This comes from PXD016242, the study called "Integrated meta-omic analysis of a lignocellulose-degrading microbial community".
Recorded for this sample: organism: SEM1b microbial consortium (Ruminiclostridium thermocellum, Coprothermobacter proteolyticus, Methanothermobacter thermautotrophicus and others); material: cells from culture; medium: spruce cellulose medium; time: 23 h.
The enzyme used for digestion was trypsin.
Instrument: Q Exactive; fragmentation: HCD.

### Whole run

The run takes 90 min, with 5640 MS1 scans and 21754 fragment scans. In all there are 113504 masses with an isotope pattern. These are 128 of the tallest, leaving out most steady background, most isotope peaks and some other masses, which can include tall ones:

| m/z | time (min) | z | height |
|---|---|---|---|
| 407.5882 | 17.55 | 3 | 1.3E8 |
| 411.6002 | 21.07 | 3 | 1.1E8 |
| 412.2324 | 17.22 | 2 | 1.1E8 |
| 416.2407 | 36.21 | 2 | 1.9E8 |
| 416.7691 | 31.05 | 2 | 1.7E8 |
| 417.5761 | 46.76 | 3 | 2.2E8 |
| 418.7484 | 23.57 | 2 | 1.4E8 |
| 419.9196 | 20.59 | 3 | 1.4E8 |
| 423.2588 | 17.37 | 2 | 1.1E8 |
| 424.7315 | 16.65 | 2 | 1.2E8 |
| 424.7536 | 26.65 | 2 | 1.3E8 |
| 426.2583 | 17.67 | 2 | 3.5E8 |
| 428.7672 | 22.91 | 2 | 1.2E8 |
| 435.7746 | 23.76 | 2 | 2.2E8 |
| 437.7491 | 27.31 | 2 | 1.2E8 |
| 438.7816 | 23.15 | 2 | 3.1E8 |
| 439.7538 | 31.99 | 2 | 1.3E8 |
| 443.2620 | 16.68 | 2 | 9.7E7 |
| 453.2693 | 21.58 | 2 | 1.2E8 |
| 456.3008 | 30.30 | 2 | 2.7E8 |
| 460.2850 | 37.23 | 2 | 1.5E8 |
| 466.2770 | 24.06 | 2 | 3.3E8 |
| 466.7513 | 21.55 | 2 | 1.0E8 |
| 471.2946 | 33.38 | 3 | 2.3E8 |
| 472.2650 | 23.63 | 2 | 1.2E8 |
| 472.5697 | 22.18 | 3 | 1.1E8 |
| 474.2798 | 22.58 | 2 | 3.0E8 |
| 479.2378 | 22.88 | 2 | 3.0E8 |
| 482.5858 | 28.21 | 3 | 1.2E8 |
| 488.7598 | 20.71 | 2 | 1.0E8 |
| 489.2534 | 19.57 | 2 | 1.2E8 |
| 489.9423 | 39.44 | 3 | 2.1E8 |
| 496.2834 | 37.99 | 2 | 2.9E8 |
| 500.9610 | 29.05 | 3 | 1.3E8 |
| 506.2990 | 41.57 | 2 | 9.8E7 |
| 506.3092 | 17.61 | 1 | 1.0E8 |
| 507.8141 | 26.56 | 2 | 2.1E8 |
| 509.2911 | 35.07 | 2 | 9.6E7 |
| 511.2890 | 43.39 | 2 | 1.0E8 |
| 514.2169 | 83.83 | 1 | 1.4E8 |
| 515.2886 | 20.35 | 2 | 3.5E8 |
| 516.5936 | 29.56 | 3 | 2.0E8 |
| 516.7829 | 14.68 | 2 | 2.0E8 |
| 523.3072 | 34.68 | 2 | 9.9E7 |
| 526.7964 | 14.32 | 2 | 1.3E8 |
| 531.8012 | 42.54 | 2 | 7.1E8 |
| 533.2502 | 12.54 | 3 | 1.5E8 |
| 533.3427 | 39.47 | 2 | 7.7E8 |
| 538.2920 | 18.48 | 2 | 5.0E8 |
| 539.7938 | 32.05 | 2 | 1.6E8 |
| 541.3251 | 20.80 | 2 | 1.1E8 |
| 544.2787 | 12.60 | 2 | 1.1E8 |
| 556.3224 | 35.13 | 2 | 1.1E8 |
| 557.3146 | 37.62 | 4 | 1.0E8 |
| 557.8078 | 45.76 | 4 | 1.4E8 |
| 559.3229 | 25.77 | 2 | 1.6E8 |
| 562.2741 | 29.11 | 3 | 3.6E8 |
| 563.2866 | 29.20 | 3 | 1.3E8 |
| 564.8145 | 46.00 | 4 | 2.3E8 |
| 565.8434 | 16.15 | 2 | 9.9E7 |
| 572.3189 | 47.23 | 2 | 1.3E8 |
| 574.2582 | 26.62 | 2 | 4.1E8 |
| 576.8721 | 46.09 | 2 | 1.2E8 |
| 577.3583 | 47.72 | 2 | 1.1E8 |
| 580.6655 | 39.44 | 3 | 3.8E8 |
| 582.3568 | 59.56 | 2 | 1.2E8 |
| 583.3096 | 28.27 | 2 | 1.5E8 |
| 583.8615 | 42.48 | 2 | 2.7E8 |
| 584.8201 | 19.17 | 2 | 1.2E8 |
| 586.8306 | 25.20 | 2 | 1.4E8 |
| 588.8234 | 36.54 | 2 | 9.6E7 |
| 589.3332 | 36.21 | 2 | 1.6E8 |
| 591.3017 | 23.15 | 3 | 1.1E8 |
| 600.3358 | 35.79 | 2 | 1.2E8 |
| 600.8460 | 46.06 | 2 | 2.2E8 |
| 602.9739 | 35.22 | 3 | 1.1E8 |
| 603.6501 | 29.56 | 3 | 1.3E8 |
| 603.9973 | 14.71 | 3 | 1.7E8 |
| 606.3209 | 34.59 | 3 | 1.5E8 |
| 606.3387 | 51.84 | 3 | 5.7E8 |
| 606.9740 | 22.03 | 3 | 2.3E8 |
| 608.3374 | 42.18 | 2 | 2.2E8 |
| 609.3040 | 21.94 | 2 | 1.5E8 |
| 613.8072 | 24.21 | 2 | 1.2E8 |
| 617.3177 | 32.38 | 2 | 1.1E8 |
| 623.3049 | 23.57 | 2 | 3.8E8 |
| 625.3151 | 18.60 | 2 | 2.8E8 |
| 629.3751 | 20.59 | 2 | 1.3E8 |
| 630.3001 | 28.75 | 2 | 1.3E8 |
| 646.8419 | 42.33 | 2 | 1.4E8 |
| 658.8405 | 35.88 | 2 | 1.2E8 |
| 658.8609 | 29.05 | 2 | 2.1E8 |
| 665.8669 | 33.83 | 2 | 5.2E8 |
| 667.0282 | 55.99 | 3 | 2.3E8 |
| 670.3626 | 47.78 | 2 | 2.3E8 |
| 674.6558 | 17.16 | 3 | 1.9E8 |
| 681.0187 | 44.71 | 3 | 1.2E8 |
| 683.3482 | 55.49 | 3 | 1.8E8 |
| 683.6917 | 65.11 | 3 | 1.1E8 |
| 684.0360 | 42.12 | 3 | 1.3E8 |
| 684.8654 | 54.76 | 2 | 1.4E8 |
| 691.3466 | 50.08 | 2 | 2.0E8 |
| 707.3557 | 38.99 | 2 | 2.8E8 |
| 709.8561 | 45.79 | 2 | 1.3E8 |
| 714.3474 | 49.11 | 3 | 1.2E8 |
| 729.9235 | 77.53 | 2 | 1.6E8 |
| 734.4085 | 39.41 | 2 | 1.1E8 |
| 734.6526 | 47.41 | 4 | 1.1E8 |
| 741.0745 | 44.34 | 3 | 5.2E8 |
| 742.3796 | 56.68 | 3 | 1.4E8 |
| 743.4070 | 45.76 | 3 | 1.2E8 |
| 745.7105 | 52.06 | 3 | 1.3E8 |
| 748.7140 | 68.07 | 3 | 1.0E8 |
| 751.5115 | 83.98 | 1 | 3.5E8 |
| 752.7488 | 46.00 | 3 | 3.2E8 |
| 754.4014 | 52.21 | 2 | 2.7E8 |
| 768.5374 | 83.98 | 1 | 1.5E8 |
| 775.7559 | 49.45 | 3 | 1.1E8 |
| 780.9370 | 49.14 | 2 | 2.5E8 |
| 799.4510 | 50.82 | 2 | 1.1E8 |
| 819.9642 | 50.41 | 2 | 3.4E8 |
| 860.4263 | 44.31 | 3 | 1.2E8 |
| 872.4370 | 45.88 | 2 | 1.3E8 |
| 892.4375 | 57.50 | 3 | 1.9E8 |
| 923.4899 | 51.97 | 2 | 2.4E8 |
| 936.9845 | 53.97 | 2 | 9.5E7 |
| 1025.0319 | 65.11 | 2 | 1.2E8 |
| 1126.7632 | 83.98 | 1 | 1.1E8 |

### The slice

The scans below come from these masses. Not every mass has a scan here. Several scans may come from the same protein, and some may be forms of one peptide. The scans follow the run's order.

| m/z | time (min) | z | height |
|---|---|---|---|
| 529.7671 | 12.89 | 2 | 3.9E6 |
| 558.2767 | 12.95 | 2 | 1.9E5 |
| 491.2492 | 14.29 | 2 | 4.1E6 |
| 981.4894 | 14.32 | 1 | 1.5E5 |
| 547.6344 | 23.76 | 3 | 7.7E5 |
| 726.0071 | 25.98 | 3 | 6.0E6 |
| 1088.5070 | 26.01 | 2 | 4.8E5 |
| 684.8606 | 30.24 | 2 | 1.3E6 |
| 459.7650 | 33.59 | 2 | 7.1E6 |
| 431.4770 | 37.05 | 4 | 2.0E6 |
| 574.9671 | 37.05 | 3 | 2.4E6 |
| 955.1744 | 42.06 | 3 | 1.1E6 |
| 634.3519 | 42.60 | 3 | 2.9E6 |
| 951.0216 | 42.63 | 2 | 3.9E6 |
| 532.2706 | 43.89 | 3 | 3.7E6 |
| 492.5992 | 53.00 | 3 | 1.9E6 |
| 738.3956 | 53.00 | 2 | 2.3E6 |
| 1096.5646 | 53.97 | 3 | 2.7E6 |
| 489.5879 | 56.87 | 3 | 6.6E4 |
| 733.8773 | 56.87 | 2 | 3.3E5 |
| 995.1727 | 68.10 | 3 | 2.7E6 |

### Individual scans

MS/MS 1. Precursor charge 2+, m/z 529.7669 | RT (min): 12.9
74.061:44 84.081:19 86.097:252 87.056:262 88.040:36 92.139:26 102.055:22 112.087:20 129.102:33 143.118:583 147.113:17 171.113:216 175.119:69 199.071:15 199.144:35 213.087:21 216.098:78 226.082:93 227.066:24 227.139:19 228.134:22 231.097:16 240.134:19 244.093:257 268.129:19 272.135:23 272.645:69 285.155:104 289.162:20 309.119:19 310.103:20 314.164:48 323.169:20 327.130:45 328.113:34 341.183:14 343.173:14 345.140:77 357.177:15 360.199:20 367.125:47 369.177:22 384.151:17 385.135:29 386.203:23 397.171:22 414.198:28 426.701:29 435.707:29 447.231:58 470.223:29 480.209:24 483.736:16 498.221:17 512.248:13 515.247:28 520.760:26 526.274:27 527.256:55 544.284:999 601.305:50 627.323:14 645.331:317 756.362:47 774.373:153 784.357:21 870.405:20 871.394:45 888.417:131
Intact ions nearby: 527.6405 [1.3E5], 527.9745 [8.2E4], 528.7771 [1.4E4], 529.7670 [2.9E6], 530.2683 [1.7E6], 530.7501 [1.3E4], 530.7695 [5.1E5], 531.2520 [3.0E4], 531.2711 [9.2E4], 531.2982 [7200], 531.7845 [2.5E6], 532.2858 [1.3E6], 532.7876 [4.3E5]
Call: GLNETPSANR
Reliability: 0.99
From: Small GTP-binding protein (Cthe_0042, A3DBF4, Acetivibrio thermocellus)
Ion assignments:
175.12 → y1
289.16 → y2
360.20 → y3
447.23 → y4
544.28 → y5
272.65 → y5^2
645.33 → y6
323.17 → y6^2
774.37 → y7
888.42 → y8
171.11 → b2
285.16 → b3
414.20 → b4
515.25 → b5
272.14 → y2-NH3
343.17 → y3-NH3
526.27 → y5-H2O
527.26 → y5-NH3
627.32 → y6-H2O
314.16 → y6-H2O^2
756.36 → y7-H2O
870.41 → y8-H2O
871.39 → y8-NH3
435.71 → y8-H2O^2
268.13 → b3-NH3
397.17 → b4-NH3
498.22 → b5-NH3
143.12 → a2
386.20 → a4
520.76 → prec-H2O^2
213.09 → int ET-H2O
216.10 → int NE-CO
226.08 → int NE-H2O
228.13 → int LN
231.10 → int ET
244.09 → int NE
327.13 → int NET-H2O
345.14 → int NET
357.18 → int LNE
74.06 → immonium T
86.10 → immonium L/I
87.06 → immonium N
102.06 → immonium E
112.09 → immonium R-NH3

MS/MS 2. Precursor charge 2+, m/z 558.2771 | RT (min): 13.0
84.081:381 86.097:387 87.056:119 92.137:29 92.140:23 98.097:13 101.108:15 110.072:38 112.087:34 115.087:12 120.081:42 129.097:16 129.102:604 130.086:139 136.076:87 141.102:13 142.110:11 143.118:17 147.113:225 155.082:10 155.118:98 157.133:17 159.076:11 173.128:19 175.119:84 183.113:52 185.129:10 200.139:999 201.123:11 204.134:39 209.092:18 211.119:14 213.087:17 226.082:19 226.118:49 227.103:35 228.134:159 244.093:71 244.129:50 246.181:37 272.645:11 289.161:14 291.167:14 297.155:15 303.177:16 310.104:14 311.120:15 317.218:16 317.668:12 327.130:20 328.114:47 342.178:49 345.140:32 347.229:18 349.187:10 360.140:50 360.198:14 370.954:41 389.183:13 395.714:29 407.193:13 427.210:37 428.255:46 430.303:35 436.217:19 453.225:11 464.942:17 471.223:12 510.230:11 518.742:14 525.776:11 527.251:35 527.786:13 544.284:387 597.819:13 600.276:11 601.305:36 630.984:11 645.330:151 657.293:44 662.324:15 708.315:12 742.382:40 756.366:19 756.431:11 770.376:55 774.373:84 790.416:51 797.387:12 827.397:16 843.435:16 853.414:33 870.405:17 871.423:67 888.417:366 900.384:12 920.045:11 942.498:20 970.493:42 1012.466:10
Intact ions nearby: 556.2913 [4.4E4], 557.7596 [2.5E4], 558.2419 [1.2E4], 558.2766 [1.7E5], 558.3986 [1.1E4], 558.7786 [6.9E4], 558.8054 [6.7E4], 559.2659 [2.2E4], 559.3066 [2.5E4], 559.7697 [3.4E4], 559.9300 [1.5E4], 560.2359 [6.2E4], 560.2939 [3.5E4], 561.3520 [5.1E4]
Relative to scan 1, the neutral mass is about 57.02 Da heavier. The peaks in common include that scan's y1, y2, y3, y5, y5^2, y6, y7 and y8. Shifted by that mass: scan 1's b2 to 228.13, b3 to 342.18, b4 to 471.22.
Call: (+57.02)-GLNETPSANR
Reliability: 0.70
From: Small GTP-binding protein (Cthe_0042, A3DBF4, Acetivibrio thermocellus), if the peptide is right
Ion assignments:
175.12 → y1
289.16 → y2
360.20 → y3
544.28 → y5
272.65 → y5^2
645.33 → y6
774.37 → y7
888.42 → y8
228.13 → b2
342.18 → b3
471.22 → b4
827.40 → b8
870.41 → y8-H2O
87.06 → a1
200.14 → a2
159.08 → int SA
226.08 → int NE-H2O
244.09 → int NE
327.13 → int NET-H2O
345.14 → int NET
86.10 → immonium L/I
112.09 → immonium R-NH3

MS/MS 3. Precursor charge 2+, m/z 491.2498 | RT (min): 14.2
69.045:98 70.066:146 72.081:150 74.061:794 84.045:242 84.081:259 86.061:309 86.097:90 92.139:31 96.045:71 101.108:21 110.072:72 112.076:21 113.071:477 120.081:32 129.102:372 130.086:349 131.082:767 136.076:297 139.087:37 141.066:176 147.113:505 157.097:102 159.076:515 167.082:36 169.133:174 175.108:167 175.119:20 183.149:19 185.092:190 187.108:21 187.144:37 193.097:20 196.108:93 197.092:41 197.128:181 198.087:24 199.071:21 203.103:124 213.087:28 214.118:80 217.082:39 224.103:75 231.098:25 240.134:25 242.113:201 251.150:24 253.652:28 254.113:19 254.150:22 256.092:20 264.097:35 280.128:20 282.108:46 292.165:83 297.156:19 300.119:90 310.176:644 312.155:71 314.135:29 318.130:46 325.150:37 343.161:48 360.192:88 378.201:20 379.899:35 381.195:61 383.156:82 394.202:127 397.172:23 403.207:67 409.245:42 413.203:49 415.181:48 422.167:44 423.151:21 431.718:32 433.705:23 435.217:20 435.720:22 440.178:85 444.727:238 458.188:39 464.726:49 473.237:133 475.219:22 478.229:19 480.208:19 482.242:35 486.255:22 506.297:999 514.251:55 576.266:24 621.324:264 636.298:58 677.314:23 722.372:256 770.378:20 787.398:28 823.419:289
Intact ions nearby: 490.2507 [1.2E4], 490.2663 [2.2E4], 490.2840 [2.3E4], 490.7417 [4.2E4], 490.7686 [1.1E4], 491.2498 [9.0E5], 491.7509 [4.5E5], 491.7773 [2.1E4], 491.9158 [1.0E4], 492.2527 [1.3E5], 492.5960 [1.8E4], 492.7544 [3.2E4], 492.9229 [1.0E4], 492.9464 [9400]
Call: GTTTDPVYK
Reliability: 0.99
From: Small GTP-binding protein (Cthe_0042, A3DBF4, Acetivibrio thermocellus)
Ion assignments:
147.11 → y1
310.18 → y2
409.25 → y3
506.30 → y4
253.65 → y4^2
621.32 → y5
722.37 → y6
823.42 → y7
159.08 → b2
129.10 → y1-H2O
130.09 → y1-NH3
292.17 → y2-H2O
403.21 → y7-H2O^2
141.07 → b2-H2O
242.11 → b3-H2O
343.16 → b4-H2O
458.19 → b5-H2O
131.08 → a2
482.24 → prec-H2O^2
169.13 → int PV-CO
175.11 → int TT-CO
185.09 → int DP-CO
197.13 → int PV
199.07 → int TD-H2O
203.10 → int TT
213.09 → int DP
217.08 → int TD
300.12 → int TTD-H2O
312.16 → int DPV
314.14 → int TDP
318.13 → int TTD
360.19 → int PVY
413.20 → int TDPV
415.18 → int TTDP
475.22 → int DPVY
70.07 → immonium P
72.08 → immonium V
74.06 → immonium T
84.08 → immonium K-NH3
101.11 → immonium K
136.08 → immonium Y

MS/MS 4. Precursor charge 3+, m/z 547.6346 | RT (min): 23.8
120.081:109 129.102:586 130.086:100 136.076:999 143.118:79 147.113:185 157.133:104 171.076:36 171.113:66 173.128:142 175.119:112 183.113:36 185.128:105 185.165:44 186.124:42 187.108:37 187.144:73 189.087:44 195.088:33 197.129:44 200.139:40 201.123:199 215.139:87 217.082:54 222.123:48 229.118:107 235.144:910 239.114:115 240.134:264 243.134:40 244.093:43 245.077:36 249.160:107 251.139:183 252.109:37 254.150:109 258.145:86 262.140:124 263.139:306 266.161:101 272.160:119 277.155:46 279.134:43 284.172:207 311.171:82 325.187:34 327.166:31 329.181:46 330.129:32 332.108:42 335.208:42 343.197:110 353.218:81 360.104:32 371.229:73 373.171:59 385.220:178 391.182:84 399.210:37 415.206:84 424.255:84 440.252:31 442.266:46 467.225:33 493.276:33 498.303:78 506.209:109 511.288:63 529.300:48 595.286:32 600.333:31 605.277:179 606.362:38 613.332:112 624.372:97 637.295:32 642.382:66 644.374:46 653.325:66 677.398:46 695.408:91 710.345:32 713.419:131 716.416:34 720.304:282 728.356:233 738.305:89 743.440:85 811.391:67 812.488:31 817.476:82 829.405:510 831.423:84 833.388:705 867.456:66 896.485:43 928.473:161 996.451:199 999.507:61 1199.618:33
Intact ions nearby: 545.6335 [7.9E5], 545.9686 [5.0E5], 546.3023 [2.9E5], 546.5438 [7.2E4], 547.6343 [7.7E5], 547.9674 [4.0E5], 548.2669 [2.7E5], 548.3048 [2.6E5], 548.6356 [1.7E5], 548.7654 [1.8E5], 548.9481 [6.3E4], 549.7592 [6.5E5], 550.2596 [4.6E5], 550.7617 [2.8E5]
Call: EKIASLAVTDDITHK
Reliability: 0.99
From: Small GTP-binding protein (Cthe_0042, A3DBF4, Acetivibrio thermocellus)
Ion assignments:
147.11 → y1
284.17 → y2
385.22 → y3
498.30 → y4
613.33 → y5
728.36 → y6
829.41 → y7
415.21 → y7^2
928.47 → y8
999.51 → y9
1199.62 → y11
258.15 → b2
371.23 → b3
442.27 → b4
529.30 → b5
642.38 → b6
713.42 → b7
812.49 → b8
129.10 → y1-H2O
130.09 → y1-NH3
266.16 → y2-H2O
710.35 → y6-H2O
811.39 → y7-H2O
240.13 → b2-H2O
353.22 → b3-H2O
424.26 → b4-H2O
511.29 → b5-H2O
624.37 → b6-H2O
695.41 → b7-H2O
254.15 → int IAS-H2O
272.16 → int IAS
332.11 → int TDD
343.20 → int ASLA
467.23 → int DITH

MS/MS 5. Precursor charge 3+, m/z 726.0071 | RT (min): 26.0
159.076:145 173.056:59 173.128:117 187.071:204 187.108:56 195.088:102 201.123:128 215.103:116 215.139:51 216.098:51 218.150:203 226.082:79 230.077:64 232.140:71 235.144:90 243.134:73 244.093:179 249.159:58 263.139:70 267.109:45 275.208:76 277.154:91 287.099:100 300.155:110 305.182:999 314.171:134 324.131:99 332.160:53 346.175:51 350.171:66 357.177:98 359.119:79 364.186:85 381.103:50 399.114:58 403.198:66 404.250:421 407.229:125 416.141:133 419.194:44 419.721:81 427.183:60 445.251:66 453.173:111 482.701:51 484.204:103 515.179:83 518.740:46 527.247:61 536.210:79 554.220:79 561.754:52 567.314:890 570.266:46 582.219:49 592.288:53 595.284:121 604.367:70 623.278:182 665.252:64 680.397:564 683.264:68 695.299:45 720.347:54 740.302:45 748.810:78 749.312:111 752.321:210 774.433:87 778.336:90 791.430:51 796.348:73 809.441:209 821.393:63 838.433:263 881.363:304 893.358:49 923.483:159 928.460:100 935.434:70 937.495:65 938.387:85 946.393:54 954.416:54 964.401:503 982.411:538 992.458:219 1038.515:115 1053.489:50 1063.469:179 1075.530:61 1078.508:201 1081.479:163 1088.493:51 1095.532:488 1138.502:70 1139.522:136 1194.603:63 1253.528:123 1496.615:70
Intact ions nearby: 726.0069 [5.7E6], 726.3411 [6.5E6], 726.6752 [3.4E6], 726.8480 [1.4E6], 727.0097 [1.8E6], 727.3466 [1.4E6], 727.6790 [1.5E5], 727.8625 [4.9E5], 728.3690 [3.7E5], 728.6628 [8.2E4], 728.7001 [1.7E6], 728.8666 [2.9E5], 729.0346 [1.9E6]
Call: ADLEGHEETVGDNEIYVSAK
Reliability: 0.99
From: Small GTP-binding protein (Cthe_0042, A3DBF4, Acetivibrio thermocellus)
Ion assignments:
218.15 → y2
305.18 → y3
404.25 → y4
567.31 → y5
680.40 → y6
809.44 → y7
923.48 → y8
1038.52 → y9
1095.53 → y10
1194.60 → y11
187.07 → b2
300.16 → b3
623.28 → b6
752.32 → b7
881.36 → b8
982.41 → b9
1081.48 → b10
1138.50 → b11
1253.53 → b12
1496.62 → b14
748.81 → b14^2
201.12 → y2-NH3
791.43 → y7-H2O
1078.51 → y10-NH3
964.40 → b9-H2O
482.70 → b9-H2O^2
1063.47 → b10-H2O
740.30 → b14-NH3^2
796.35 → b15-H2O^2
159.08 → a2
595.28 → a6
954.42 → a9
1053.49 → a10
173.06 → int GD
187.11 → int VS
195.09 → int GH
215.14 → int LE-CO
216.10 → int NE-CO
226.08 → int NE-H2O
230.08 → int DN
235.14 → int YV-CO
243.13 → int LE
244.09 → int NE
249.16 → int IY-CO
263.14 → int YV
267.11 → int HE
277.15 → int IY
287.10 → int GDN
324.13 → int EGH
332.16 → int YVS-H2O
350.17 → int YVS
357.18 → int NEI
359.12 → int DNE
416.14 → int GDNE
453.17 → int EGHE
749.31 → b14^2 M+1

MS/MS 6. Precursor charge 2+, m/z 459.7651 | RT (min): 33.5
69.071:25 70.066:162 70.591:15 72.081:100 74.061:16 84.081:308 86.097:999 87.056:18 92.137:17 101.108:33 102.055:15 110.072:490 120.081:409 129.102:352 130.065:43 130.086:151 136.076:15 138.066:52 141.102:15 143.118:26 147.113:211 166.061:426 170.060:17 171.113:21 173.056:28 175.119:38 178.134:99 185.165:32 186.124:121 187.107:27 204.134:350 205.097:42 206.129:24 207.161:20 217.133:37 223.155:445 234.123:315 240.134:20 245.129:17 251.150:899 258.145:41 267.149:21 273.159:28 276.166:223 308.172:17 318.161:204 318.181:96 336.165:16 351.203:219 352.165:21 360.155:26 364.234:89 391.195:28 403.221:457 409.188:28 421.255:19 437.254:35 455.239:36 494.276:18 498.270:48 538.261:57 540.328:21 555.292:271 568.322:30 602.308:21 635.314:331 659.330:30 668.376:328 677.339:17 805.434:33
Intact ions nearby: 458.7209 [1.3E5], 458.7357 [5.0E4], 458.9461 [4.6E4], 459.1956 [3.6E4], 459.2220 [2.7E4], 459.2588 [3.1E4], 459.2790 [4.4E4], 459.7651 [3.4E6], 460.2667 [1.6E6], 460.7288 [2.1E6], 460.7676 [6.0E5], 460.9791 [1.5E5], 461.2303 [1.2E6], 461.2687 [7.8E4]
Call: LHIGFFGK
Reliability: 0.99
From: Small GTP-binding protein (Cthe_0042, A3DBF4, Acetivibrio thermocellus)
Ion assignments:
147.11 → y1
204.13 → y2
351.20 → y3
498.27 → y4
555.29 → y5
668.38 → y6
805.43 → y7
403.22 → y7^2
251.15 → b2
364.23 → b3
421.26 → b4
568.32 → b5
129.10 → y1-H2O
130.09 → y1-NH3
186.12 → y2-H2O
187.11 → y2-NH3
538.26 → y5-NH3
223.16 → a2
540.33 → a5
143.12 → int IG-CO
171.11 → int IG
205.10 → int GF
308.17 → int HIG
318.18 → int IGF
352.17 → int GFF
409.19 → int GFFG
455.24 → int HIGF
84.08 → immonium K-NH3
86.10 → immonium L/I
101.11 → immonium K
110.07 → immonium H
120.08 → immonium F

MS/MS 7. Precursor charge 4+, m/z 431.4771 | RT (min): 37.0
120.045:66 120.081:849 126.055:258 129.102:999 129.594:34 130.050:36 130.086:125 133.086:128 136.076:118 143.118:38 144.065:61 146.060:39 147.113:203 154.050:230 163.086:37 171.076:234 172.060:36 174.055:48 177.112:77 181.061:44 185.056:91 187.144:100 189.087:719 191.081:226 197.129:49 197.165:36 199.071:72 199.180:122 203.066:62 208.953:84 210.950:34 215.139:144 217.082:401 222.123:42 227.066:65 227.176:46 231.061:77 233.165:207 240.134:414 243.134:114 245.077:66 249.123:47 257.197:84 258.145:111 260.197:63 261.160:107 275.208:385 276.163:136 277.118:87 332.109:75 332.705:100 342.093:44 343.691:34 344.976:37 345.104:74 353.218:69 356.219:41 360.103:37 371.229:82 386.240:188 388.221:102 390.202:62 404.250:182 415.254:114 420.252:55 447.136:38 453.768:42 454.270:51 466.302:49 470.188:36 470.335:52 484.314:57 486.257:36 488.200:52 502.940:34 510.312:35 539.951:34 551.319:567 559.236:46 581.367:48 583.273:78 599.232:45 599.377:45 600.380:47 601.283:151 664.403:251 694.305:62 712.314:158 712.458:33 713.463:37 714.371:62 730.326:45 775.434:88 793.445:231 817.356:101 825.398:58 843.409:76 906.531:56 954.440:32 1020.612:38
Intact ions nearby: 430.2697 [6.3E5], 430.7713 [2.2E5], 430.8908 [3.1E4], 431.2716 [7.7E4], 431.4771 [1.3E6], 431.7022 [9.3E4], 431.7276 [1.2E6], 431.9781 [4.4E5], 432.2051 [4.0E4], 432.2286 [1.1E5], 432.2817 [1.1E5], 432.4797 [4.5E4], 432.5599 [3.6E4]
Call: SEDDEKLIELFEKK
Reliability: 0.99
From: Small GTP-binding protein (Cthe_0042, A3DBF4, Acetivibrio thermocellus)
Ion assignments:
147.11 → y1
275.21 → y2
404.25 → y3
551.32 → y4
276.16 → y4^2
664.40 → y5
332.71 → y5^2
793.45 → y6
906.53 → y7
453.77 → y7^2
510.31 → y8^2
502.94 → y12^3
217.08 → b2
332.11 → b3
447.14 → b4
817.36 → b7
129.10 → y1-H2O
130.09 → y1-NH3
257.20 → y2-H2O
129.59 → y2-NH3^2
386.24 → y3-H2O
775.43 → y6-H2O
388.22 → y6-H2O^2
199.07 → b2-H2O
189.09 → a2
199.18 → int LI-CO
203.07 → int DD-CO
215.14 → int IE-CO
227.07 → int ED-H2O
227.18 → int LI
231.06 → int DD
240.13 → int EK-H2O
243.13 → int IE
245.08 → int ED
249.12 → int FE-CO
258.15 → int EK
277.12 → int FE
342.09 → int EDD-H2O
353.22 → int EKL-H2O
356.22 → int LIE
360.10 → int EDD
371.23 → int EKL
484.31 → int EKLI
486.26 → int DEKL
488.20 → int DDEK
120.08 → immonium F
Apparently also in the isolation window: FLEPILK (2+), giving y2 260.20, b2 261.16, b3 390.20, y4 470.34, y5 599.38, y6 712.46

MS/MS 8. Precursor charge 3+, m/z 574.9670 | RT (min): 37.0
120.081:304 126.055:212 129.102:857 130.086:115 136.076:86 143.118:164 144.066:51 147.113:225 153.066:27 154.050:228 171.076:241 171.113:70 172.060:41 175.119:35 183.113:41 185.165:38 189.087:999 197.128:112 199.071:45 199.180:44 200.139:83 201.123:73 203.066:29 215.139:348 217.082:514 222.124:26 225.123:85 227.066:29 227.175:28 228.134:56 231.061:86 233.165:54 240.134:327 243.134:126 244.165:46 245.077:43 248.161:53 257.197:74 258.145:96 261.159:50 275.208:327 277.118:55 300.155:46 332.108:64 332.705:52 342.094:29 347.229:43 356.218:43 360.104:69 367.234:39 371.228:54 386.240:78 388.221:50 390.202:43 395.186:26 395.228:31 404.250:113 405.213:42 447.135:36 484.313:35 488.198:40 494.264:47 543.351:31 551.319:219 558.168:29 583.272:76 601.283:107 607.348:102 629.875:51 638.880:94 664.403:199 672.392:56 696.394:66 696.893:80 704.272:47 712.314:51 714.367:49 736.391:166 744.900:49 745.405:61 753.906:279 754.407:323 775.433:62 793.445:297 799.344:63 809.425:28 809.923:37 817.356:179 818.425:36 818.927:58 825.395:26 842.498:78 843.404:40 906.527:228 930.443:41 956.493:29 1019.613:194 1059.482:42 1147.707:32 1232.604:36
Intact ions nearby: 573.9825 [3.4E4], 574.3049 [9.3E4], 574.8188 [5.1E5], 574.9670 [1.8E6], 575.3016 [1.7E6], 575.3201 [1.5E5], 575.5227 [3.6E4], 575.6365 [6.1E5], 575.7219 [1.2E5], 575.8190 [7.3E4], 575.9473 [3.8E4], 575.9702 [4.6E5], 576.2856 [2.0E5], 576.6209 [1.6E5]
Same neutral mass as scan 7, in a different charge state and at about the same time. Recurring here: that scan's y1, y2, y3, y4, y5, y5^2, y6 and y7.
Call: SEDDEKLIELFEKK
Reliability: 0.99
From: Small GTP-binding protein (Cthe_0042, A3DBF4, Acetivibrio thermocellus)
Ion assignments:
147.11 → y1
275.21 → y2
404.25 → y3
551.32 → y4
664.40 → y5
332.71 → y5^2
793.45 → y6
906.53 → y7
1019.61 → y8
1147.71 → y9
638.88 → y10^2
696.39 → y11^2
753.91 → y12^2
818.43 → y13^2
217.08 → b2
332.11 → b3
447.14 → b4
704.27 → b6
817.36 → b7
930.44 → b8
1059.48 → b9
129.10 → y1-H2O
130.09 → y1-NH3
257.20 → y2-H2O
386.24 → y3-H2O
775.43 → y6-H2O
388.22 → y6-H2O^2
629.88 → y10-H2O^2
744.90 → y12-H2O^2
809.43 → y13-H2O^2
199.07 → b2-H2O
558.17 → b5-H2O
799.34 → b7-H2O
189.09 → a2
199.18 → int LI-CO
203.07 → int DD-CO
215.14 → int IE-CO
225.12 → int IE-H2O
227.07 → int ED-H2O
227.18 → int LI
231.06 → int DD
233.17 → int LF-CO
240.13 → int EK-H2O
243.13 → int IE
245.08 → int ED
258.15 → int EK
261.16 → int LF
277.12 → int FE
342.09 → int EDD-H2O
356.22 → int LIE
360.10 → int EDD
371.23 → int EKL
390.20 → int ELF
405.21 → int FEK
484.31 → int EKLI
488.20 → int DDEK
120.08 → immonium F
696.89 → y11^2 M+1
745.41 → y12-H2O^2 M+1
754.41 → y12^2 M+1
809.92 → y13-H2O^2 M+1
818.93 → y13^2 M+1

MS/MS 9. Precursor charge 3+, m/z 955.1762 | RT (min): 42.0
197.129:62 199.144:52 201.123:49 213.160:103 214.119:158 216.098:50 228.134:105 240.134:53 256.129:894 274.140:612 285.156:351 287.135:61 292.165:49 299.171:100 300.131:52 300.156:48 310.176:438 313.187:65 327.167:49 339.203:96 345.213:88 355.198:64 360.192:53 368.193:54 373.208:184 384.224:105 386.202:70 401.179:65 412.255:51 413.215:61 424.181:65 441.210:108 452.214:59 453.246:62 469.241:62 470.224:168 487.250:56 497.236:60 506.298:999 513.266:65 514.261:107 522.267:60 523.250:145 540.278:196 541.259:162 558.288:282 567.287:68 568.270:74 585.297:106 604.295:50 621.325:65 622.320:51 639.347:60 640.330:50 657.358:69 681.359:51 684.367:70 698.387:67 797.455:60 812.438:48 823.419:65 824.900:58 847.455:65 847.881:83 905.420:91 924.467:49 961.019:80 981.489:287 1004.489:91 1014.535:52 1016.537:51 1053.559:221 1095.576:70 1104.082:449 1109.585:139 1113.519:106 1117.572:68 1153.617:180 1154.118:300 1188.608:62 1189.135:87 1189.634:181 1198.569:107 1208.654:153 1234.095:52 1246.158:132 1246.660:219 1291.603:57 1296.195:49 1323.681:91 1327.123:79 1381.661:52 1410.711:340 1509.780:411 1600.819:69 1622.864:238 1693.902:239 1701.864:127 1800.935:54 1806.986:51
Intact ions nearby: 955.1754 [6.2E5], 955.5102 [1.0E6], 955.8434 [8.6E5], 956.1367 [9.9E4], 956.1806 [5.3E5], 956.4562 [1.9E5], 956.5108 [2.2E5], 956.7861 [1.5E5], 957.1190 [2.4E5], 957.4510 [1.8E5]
Compared with scan 3, the neutral mass is about 1882.02 Da heavier. Shared peaks include scan 3's y2, y4, y5 and y7.
Call: SSVVNAVTGQNLAIVSDVKGTTTDPVYK
Reliability: 0.99
From: Small GTP-binding protein (Cthe_0042, A3DBF4, Acetivibrio thermocellus)
Ion assignments:
310.18 → y2
506.30 → y4
621.33 → y5
823.42 → y7
924.47 → y8
981.49 → y9
1109.59 → y10
1208.65 → y11
1323.68 → y12
1410.71 → y13
1509.78 → y14
1622.86 → y15
1693.90 → y16
847.46 → y16^2
1806.99 → y17
961.02 → y18^2
1053.56 → y20^2
1104.08 → y21^2
1153.62 → y22^2
1189.14 → y23^2
1246.16 → y24^2
274.14 → b3
373.21 → b4
487.25 → b5
558.29 → b6
657.36 → b7
292.17 → y2-H2O
604.30 → y5-NH3
1016.54 → y19-NH3^2
1095.58 → y21-NH3^2
256.13 → b3-H2O
355.20 → b4-H2O
469.24 → b5-H2O
470.22 → b5-NH3
540.28 → b6-H2O
541.26 → b6-NH3
639.35 → b7-H2O
640.33 → b7-NH3
345.21 → a4
197.13 → int PV
199.14 → int VV
201.12 → int VT
213.16 → int IV
214.12 → int VN
228.13 → int NL
285.16 → int VNA
287.14 → int TGQ
299.17 → int NLA
300.13 → int GQN
313.19 → int VVN
360.19 → int PVY
384.22 → int VVNA
386.20 → int NAVT
401.18 → int TGQN
412.26 → int NLAI
413.22 → int GQNL
1154.12 → y22^2 M+1
1189.63 → y23^2 M+1
1246.66 → y24^2 M+1

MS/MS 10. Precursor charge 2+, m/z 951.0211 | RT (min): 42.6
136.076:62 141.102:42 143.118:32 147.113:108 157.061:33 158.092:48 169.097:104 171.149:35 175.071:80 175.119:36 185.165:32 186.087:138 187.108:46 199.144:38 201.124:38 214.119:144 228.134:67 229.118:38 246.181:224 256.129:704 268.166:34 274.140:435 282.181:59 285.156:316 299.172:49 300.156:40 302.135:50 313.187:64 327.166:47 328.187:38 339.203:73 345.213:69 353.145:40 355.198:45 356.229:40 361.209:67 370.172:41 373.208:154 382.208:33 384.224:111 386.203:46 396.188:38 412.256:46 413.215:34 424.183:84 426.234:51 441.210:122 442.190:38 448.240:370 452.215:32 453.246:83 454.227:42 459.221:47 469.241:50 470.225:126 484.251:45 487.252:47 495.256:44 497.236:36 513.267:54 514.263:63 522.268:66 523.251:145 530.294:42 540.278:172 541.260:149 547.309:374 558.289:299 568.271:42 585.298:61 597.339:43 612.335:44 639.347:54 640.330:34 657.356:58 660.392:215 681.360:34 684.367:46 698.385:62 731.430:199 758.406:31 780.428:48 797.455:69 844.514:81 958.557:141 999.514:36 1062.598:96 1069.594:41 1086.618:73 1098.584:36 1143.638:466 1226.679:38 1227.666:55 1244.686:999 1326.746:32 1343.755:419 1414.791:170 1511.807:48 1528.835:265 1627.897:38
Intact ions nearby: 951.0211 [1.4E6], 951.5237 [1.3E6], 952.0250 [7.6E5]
Compared with scan 9, the neutral mass is about 962.48 Da lighter. Shared peaks include scan 9's b3, b4, b5, b6 and b7. Moved by the same mass: scan 9's y11 to 246.18 (y2 here), y12 to 361.21 (y3 here), y13 to 448.24 (y4 here), y14 to 547.31 (y5 here), y15 to 660.39 (y6 here).
Call: SSVVNAVTGQNLAIVSDVK
Reliability: 0.99
From: Small GTP-binding protein (Cthe_0042, A3DBF4, Acetivibrio thermocellus)
Ion assignments:
147.11 → y1
246.18 → y2
361.21 → y3
448.24 → y4
547.31 → y5
660.39 → y6
731.43 → y7
844.51 → y8
958.56 → y9
1086.62 → y10
1143.64 → y11
1244.69 → y12
1343.76 → y13
1414.79 → y14
1528.84 → y15
1627.90 → y16
175.07 → b2
274.14 → b3
373.21 → b4
487.25 → b5
558.29 → b6
657.36 → b7
758.41 → b8
1069.59 → y10-NH3
1226.68 → y12-H2O
1227.67 → y12-NH3
1511.81 → y15-NH3
157.06 → b2-H2O
256.13 → b3-H2O
355.20 → b4-H2O
469.24 → b5-H2O
470.23 → b5-NH3
540.28 → b6-H2O
541.26 → b6-NH3
639.35 → b7-H2O
640.33 → b7-NH3
345.21 → a4
530.29 → a6
158.09 → int NA-CO
169.10 → int SV-H2O
171.15 → int VV-CO
186.09 → int NA
187.11 → int SV
199.14 → int VV
201.12 → int VT
214.12 → int VN
228.13 → int NL
285.16 → int VNA
299.17 → int NLA
302.14 → int VSD
313.19 → int VVN
384.22 → int VVNA
386.20 → int NAVT
412.26 → int NLAI
413.22 → int GQNL

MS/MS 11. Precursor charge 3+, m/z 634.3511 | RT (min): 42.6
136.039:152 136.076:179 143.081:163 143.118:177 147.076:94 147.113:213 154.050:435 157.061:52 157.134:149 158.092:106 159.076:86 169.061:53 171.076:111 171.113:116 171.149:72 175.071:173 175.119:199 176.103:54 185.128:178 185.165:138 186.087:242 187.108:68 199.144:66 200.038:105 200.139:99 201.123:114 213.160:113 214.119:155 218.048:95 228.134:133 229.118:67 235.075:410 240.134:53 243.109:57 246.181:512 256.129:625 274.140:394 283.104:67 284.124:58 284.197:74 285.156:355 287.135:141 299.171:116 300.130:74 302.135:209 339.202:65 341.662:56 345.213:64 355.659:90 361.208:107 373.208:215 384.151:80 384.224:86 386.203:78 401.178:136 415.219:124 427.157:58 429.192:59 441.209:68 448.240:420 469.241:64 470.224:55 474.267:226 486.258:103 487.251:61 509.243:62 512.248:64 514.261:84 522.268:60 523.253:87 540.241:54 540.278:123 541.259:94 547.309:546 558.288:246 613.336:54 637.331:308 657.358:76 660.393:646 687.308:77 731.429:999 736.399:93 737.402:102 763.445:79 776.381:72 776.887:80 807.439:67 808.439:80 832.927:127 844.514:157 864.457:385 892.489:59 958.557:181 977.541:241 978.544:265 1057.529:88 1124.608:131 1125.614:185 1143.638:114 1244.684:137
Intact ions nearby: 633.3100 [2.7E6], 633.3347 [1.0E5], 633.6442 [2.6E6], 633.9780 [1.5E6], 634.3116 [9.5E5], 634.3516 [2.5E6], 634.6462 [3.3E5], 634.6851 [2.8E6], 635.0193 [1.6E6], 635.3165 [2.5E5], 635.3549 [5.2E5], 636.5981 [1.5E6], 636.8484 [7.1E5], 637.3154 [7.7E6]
The same neutral mass as scan 10, at another charge and at about the same time. Shared peaks include scan 10's y4, y5, y6, y7, y8, y9, y11 and y12.
Call: SSVVNAVTGQNLAIVSDVK
Reliability: 0.99
From: Small GTP-binding protein (Cthe_0042, A3DBF4, Acetivibrio thermocellus)
Ion assignments:
147.11 → y1
246.18 → y2
361.21 → y3
448.24 → y4
547.31 → y5
660.39 → y6
731.43 → y7
844.51 → y8
958.56 → y9
1143.64 → y11
1244.68 → y12
175.07 → b2
274.14 → b3
373.21 → b4
487.25 → b5
558.29 → b6
657.36 → b7
1057.53 → b11
157.06 → b2-H2O
256.13 → b3-H2O
469.24 → b5-H2O
470.22 → b5-NH3
540.28 → b6-H2O
541.26 → b6-NH3
147.08 → a2
345.21 → a4
143.12 → int AV-CO
157.13 → int LA-CO
158.09 → int NA-CO
159.08 → int TG
171.11 → int AV
171.15 → int VV-CO
185.13 → int LA
185.17 → int IV-CO
186.09 → int NA
187.11 → int SV
199.14 → int VV
200.14 → int NL-CO
201.12 → int VT
213.16 → int IV
214.12 → int VN
228.13 → int NL
243.11 → int QN
284.12 → int VSD-H2O
284.20 → int AIV
285.16 → int VNA
287.14 → int TGQ
299.17 → int NLA
300.13 → int GQN
302.14 → int VSD
384.22 → int VVNA
386.20 → int NAVT
401.18 → int TGQN
415.22 → int IVSD

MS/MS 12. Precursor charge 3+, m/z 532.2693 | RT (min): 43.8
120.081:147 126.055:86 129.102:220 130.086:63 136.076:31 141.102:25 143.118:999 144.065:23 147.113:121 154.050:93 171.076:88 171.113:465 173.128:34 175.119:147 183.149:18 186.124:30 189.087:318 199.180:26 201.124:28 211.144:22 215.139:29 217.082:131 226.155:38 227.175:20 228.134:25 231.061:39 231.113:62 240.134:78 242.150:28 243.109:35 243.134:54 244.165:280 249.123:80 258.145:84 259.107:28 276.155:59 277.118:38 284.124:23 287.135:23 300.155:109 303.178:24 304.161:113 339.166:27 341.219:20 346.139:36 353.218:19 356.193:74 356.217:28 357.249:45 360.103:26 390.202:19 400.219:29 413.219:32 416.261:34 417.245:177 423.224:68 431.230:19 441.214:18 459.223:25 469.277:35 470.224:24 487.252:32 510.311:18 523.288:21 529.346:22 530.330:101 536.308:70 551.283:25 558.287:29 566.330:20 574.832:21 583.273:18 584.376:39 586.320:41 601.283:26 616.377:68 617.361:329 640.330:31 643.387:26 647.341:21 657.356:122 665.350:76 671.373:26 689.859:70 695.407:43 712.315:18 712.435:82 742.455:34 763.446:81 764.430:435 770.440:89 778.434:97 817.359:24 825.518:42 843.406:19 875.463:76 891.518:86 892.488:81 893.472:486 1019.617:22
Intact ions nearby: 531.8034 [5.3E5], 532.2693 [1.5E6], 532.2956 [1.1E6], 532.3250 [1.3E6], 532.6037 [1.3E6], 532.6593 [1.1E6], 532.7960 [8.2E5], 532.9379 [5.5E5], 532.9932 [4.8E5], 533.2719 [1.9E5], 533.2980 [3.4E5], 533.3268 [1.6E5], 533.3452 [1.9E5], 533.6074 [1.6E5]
Relative to scan 8, the neutral mass is about 128.09 Da lighter. The peaks in common include that scan's b2, b7 and y1. Shifted by that mass: that scan's y3 to 276.16 (y2 here), y4 to 423.22 (y3 here), y5 to 536.31 (y4 here), y6 to 665.35 (y5 here), y7 to 778.43 (y6 here).
Call: SEDDEKLIELFEK
Reliability: 0.99
From: Small GTP-binding protein (Cthe_0042, A3DBF4, Acetivibrio thermocellus)
Ion assignments:
147.11 → y1
276.16 → y2
423.22 → y3
536.31 → y4
665.35 → y5
778.43 → y6
891.52 → y7
1019.62 → y8
510.31 → y8^2
574.83 → y9^2
689.86 → y11^2
217.08 → b2
817.36 → b7
129.10 → y1-H2O
130.09 → y1-NH3
258.15 → y2-H2O
647.34 → y5-H2O
189.09 → a2
120.08 → immonium F
Apparently also in the isolation window: GIEFSLLQR (2+), giving b2 171.11, y1 175.12, b3 300.16, y2 303.18, y3 416.26, y4 529.35, y5 616.38, y6 763.45, y7 892.49

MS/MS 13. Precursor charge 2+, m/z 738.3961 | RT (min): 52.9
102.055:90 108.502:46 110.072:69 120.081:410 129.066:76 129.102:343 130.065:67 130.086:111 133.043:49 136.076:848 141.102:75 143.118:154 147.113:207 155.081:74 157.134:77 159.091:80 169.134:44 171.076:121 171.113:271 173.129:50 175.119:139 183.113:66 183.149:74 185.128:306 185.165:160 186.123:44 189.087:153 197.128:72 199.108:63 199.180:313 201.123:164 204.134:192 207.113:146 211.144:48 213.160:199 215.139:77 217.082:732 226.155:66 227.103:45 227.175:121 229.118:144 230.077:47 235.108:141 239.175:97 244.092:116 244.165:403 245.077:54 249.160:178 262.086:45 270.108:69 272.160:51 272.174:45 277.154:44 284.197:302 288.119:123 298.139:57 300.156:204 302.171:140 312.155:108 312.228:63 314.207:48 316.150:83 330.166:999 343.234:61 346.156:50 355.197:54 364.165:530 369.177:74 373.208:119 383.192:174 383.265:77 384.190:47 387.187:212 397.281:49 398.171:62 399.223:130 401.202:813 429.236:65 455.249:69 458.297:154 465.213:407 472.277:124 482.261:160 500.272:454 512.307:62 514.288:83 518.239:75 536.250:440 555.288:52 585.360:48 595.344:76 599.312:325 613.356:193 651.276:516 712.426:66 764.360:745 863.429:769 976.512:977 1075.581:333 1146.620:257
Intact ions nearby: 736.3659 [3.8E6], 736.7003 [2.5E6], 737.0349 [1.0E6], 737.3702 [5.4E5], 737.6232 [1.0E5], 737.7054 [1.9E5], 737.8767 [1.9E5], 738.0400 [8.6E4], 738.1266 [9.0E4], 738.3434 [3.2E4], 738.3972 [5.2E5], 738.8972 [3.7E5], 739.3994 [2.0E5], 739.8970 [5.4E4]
Call: TDIAVLVIDATC(+57.02)GK
Reliability: 0.99
From: Small GTP-binding protein (Cthe_0042, A3DBF4, Acetivibrio thermocellus)
Ion assignments:
147.11 → y1
204.13 → y2
364.17 → y3
465.21 → y4
536.25 → y5
651.28 → y6
764.36 → y7
863.43 → y8
976.51 → y9
1075.58 → y10
1146.62 → y11
217.08 → b2
330.17 → b3
401.20 → b4
500.27 → b5
613.36 → b6
712.43 → b7
129.10 → y1-H2O
130.09 → y1-NH3
186.12 → y2-H2O
346.16 → y3-H2O
518.24 → y5-H2O
312.16 → b3-H2O
383.19 → b4-H2O
482.26 → b5-H2O
595.34 → b6-H2O
189.09 → a2
302.17 → a3
373.21 → a4
472.28 → a5
585.36 → a6
143.12 → int AV-CO
157.13 → int IA-CO
171.11 → int AV
185.13 → int IA
185.17 → int VL-CO
201.12 → int DI-CO
213.16 → int VL
229.12 → int DI
262.09 → int TC(+57.02)
270.11 → int DAT-H2O
284.20 → int IAV
288.12 → int DAT
300.16 → int DIA
312.23 → int VLV
383.27 → int AVLV
397.28 → int IAVL
399.22 → int DIAV
133.04 → immonium C(cam)

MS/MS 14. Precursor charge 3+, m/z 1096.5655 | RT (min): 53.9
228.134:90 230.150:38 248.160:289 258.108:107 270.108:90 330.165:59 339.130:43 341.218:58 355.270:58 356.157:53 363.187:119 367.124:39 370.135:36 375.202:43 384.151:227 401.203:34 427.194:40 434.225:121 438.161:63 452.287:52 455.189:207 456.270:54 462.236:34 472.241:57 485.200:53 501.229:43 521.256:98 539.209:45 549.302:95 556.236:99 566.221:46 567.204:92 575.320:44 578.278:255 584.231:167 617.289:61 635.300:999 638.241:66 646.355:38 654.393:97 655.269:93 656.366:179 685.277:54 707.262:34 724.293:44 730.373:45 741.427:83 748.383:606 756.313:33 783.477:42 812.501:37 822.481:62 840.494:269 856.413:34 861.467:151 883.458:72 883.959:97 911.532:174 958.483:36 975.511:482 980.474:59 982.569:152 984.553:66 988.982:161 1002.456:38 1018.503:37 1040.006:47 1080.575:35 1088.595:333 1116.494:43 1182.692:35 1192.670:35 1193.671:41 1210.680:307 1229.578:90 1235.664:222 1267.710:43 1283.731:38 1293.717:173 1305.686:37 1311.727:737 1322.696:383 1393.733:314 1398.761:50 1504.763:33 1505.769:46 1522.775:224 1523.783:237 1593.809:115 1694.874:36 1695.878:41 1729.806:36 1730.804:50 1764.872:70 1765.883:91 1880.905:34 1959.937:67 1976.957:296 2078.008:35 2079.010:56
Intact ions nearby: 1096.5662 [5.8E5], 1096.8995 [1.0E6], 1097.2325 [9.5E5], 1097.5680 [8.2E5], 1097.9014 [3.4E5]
Call: none found

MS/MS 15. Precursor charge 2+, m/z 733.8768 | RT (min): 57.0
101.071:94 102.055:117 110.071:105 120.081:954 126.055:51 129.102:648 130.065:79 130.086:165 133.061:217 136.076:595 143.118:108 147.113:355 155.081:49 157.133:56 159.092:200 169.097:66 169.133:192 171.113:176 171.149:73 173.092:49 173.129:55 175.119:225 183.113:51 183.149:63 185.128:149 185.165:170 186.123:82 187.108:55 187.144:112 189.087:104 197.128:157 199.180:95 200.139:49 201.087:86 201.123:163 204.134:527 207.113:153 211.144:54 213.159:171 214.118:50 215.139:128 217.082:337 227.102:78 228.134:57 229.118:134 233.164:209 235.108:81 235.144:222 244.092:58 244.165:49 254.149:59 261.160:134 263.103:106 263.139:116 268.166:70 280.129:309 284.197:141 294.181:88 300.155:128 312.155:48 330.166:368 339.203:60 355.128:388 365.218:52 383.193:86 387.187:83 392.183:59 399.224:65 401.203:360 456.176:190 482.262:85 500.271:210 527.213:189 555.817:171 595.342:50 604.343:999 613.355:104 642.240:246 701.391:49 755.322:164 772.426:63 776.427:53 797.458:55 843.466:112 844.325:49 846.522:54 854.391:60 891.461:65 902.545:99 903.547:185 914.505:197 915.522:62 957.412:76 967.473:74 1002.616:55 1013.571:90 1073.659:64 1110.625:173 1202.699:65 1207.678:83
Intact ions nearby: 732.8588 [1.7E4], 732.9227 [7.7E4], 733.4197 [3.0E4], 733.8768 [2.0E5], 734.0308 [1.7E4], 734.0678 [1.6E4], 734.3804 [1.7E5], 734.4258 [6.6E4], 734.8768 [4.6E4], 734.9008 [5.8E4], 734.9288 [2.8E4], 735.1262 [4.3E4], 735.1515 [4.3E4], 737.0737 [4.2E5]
Against scan 13, this peptide measures about 9.04 Da lighter. Recurring here: scan 13's b2, b3, b4, b5, b6, y1 and y2. Shifted by that mass: scan 13's y3 to 355.13, y4 to 456.18, y5 to 527.21, y6 to 642.24, y7 to 755.32.
Call: TDIAVLVIDATC(+47.98)GK
Reliability: 0.90
From: Small GTP-binding protein (Cthe_0042, A3DBF4, Acetivibrio thermocellus)
Ion assignments:
147.11 → y1
204.13 → y2
355.13 → y3
456.18 → y4
527.21 → y5
642.24 → y6
755.32 → y7
854.39 → y8
967.47 → y9
217.08 → b2
330.17 → b3
401.20 → b4
500.27 → b5
613.36 → b6
129.10 → y1-H2O
130.09 → y1-NH3
186.12 → y2-H2O
187.11 → y2-NH3
312.16 → b3-H2O
383.19 → b4-H2O
482.26 → b5-H2O
595.34 → b6-H2O
189.09 → a2
284.20 → int IAV
300.16 → int DIA
399.22 → int DIAV

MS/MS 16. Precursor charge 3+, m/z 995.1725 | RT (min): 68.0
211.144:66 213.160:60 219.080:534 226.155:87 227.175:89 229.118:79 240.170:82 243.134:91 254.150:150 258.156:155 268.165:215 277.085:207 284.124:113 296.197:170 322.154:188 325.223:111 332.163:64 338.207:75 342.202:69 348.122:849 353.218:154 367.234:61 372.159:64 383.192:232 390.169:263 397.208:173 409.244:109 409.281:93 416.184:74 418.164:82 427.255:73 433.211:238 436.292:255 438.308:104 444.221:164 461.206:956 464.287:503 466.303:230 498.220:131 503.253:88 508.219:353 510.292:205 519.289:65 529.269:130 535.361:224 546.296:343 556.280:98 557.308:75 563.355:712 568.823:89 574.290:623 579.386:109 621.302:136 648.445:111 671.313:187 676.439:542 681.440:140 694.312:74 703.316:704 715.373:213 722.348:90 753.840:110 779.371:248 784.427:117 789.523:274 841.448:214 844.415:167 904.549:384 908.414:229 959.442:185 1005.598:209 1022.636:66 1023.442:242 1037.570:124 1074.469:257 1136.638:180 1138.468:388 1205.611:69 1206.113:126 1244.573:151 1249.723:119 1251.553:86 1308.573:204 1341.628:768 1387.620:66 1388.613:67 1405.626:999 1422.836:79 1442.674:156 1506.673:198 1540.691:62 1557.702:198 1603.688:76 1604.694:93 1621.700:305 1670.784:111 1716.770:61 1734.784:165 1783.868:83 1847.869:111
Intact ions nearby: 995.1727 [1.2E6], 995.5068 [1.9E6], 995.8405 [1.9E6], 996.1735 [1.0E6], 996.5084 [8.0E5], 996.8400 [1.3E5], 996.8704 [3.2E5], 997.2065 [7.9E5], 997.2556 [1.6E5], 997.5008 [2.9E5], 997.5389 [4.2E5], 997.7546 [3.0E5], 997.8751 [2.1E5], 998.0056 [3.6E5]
Call: AM(+15.99)ELLPLGPVVIIDTPGIDDEGTLGEM(+15.99)R
Reliability: 0.99
From: Small GTP-binding protein (Cthe_0042, A3DBF4, Acetivibrio thermocellus)
Ion assignments:
322.15 → y2
508.22 → y4
621.30 → y5
722.35 → y6
779.37 → y7
908.41 → y8
1023.44 → y9
1138.47 → y10
1251.55 → y11
1308.57 → y12
1405.63 → y13
703.32 → y13^2
1506.67 → y14
753.84 → y14^2
1621.70 → y15
1734.78 → y16
1847.87 → y17
1205.61 → y23^2
219.08 → b2
348.12 → b3
461.21 → b4
574.29 → b5
784.43 → b7
841.45 → b8
1037.57 → b10
1136.64 → b11
1249.72 → b12
258.16 → y2-CH4SO
444.22 → y4-CH4SO
557.31 → y5-CH4SO
715.37 → y7-CH4SO
844.42 → y8-CH4SO
959.44 → y9-CH4SO
1074.47 → y10-CH4SO
1244.57 → y12-CH4SO
1341.63 → y13-CH4SO
1387.62 → y13-H2O
671.31 → y13-CH4SO^2
694.31 → y13-H2O^2
1442.67 → y14-CH4SO
1557.70 → y15-CH4SO
1603.69 → y15-H2O
1670.78 → y16-CH4SO
1716.77 → y16-H2O
1783.87 → y17-CH4SO
284.12 → b3-CH4SO
397.21 → b4-CH4SO
510.29 → b5-CH4SO
556.28 → b5-H2O
433.21 → a4
546.30 → a5
211.14 → int LP
213.16 → int VI
227.18 → int LL
229.12 → int ID
243.13 → int EL
254.15 → int GPV
268.17 → int PLG
277.09 → int M(+15.99)E
296.20 → int PVV
342.20 → int IID
353.22 → int GPVV
367.23 → int LGPV
372.16 → int M(+15.99)EL-H2O
383.19 → int PGID
390.17 → int M(+15.99)EL
409.28 → int PVVI
464.29 → int PLGPV
498.22 → int PGIDD
503.25 → int M(+15.99)ELL
563.36 → int PLGPVV
1206.11 → y23^2 M+1
1388.61 → y13-H2O M+1
1604.69 → y15-H2O M+1

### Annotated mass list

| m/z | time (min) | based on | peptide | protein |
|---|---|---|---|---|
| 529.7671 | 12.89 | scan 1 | GLNETPSANR | Small GTP-binding protein (A3DBF4) |
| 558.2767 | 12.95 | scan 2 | (+57.02)-GLNETPSANR (uncertain) | Small GTP-binding protein (A3DBF4), if the peptide is right |
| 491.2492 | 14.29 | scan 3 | GTTTDPVYK | Small GTP-binding protein (A3DBF4) |
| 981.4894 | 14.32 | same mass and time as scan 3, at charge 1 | GTTTDPVYK | Small GTP-binding protein (A3DBF4) |
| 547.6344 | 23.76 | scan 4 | EKIASLAVTDDITHK | Small GTP-binding protein (A3DBF4) |
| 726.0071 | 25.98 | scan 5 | ADLEGHEETVGDNEIYVSAK | Small GTP-binding protein (A3DBF4) |
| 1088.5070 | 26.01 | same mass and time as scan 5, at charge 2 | ADLEGHEETVGDNEIYVSAK | Small GTP-binding protein (A3DBF4) |
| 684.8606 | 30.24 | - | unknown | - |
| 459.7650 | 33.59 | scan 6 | LHIGFFGK | Small GTP-binding protein (A3DBF4) |
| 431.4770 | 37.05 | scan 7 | SEDDEKLIELFEKK | Small GTP-binding protein (A3DBF4) |
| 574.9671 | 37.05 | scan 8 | SEDDEKLIELFEKK | Small GTP-binding protein (A3DBF4) |
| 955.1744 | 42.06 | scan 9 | SSVVNAVTGQNLAIVSDVKGTTTDPVYK | Small GTP-binding protein (A3DBF4) |
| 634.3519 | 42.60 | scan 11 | SSVVNAVTGQNLAIVSDVK | Small GTP-binding protein (A3DBF4) |
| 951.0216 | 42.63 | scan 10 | SSVVNAVTGQNLAIVSDVK | Small GTP-binding protein (A3DBF4) |
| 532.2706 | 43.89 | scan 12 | SEDDEKLIELFEK | Small GTP-binding protein (A3DBF4) |
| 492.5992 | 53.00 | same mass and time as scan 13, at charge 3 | TDIAVLVIDATC(+57.02)GK | Small GTP-binding protein (A3DBF4) |
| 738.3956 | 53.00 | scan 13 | TDIAVLVIDATC(+57.02)GK | Small GTP-binding protein (A3DBF4) |
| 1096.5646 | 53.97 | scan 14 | unknown | - |
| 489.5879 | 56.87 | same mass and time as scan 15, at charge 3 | TDIAVLVIDATC(+47.98)GK | Small GTP-binding protein (A3DBF4) |
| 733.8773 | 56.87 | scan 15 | TDIAVLVIDATC(+47.98)GK | Small GTP-binding protein (A3DBF4) |
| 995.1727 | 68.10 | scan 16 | AM(+15.99)ELLPLGPVVIIDTPGIDDEGTLGEM(+15.99)R | Small GTP-binding protein (A3DBF4) |

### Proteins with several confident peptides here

- Scans 1, 3, 4, 5, 6, 7, 8, 9, 10, 11, 12, 13, 15 and 16: 11 peptides of Small GTP-binding protein (Cthe_0042, A3DBF4, Acetivibrio thermocellus). These scans cover residues 2-19, 25-80, 91-118, 129-148 and 158-172 of its 400 residues. Scan 2 may belong here too.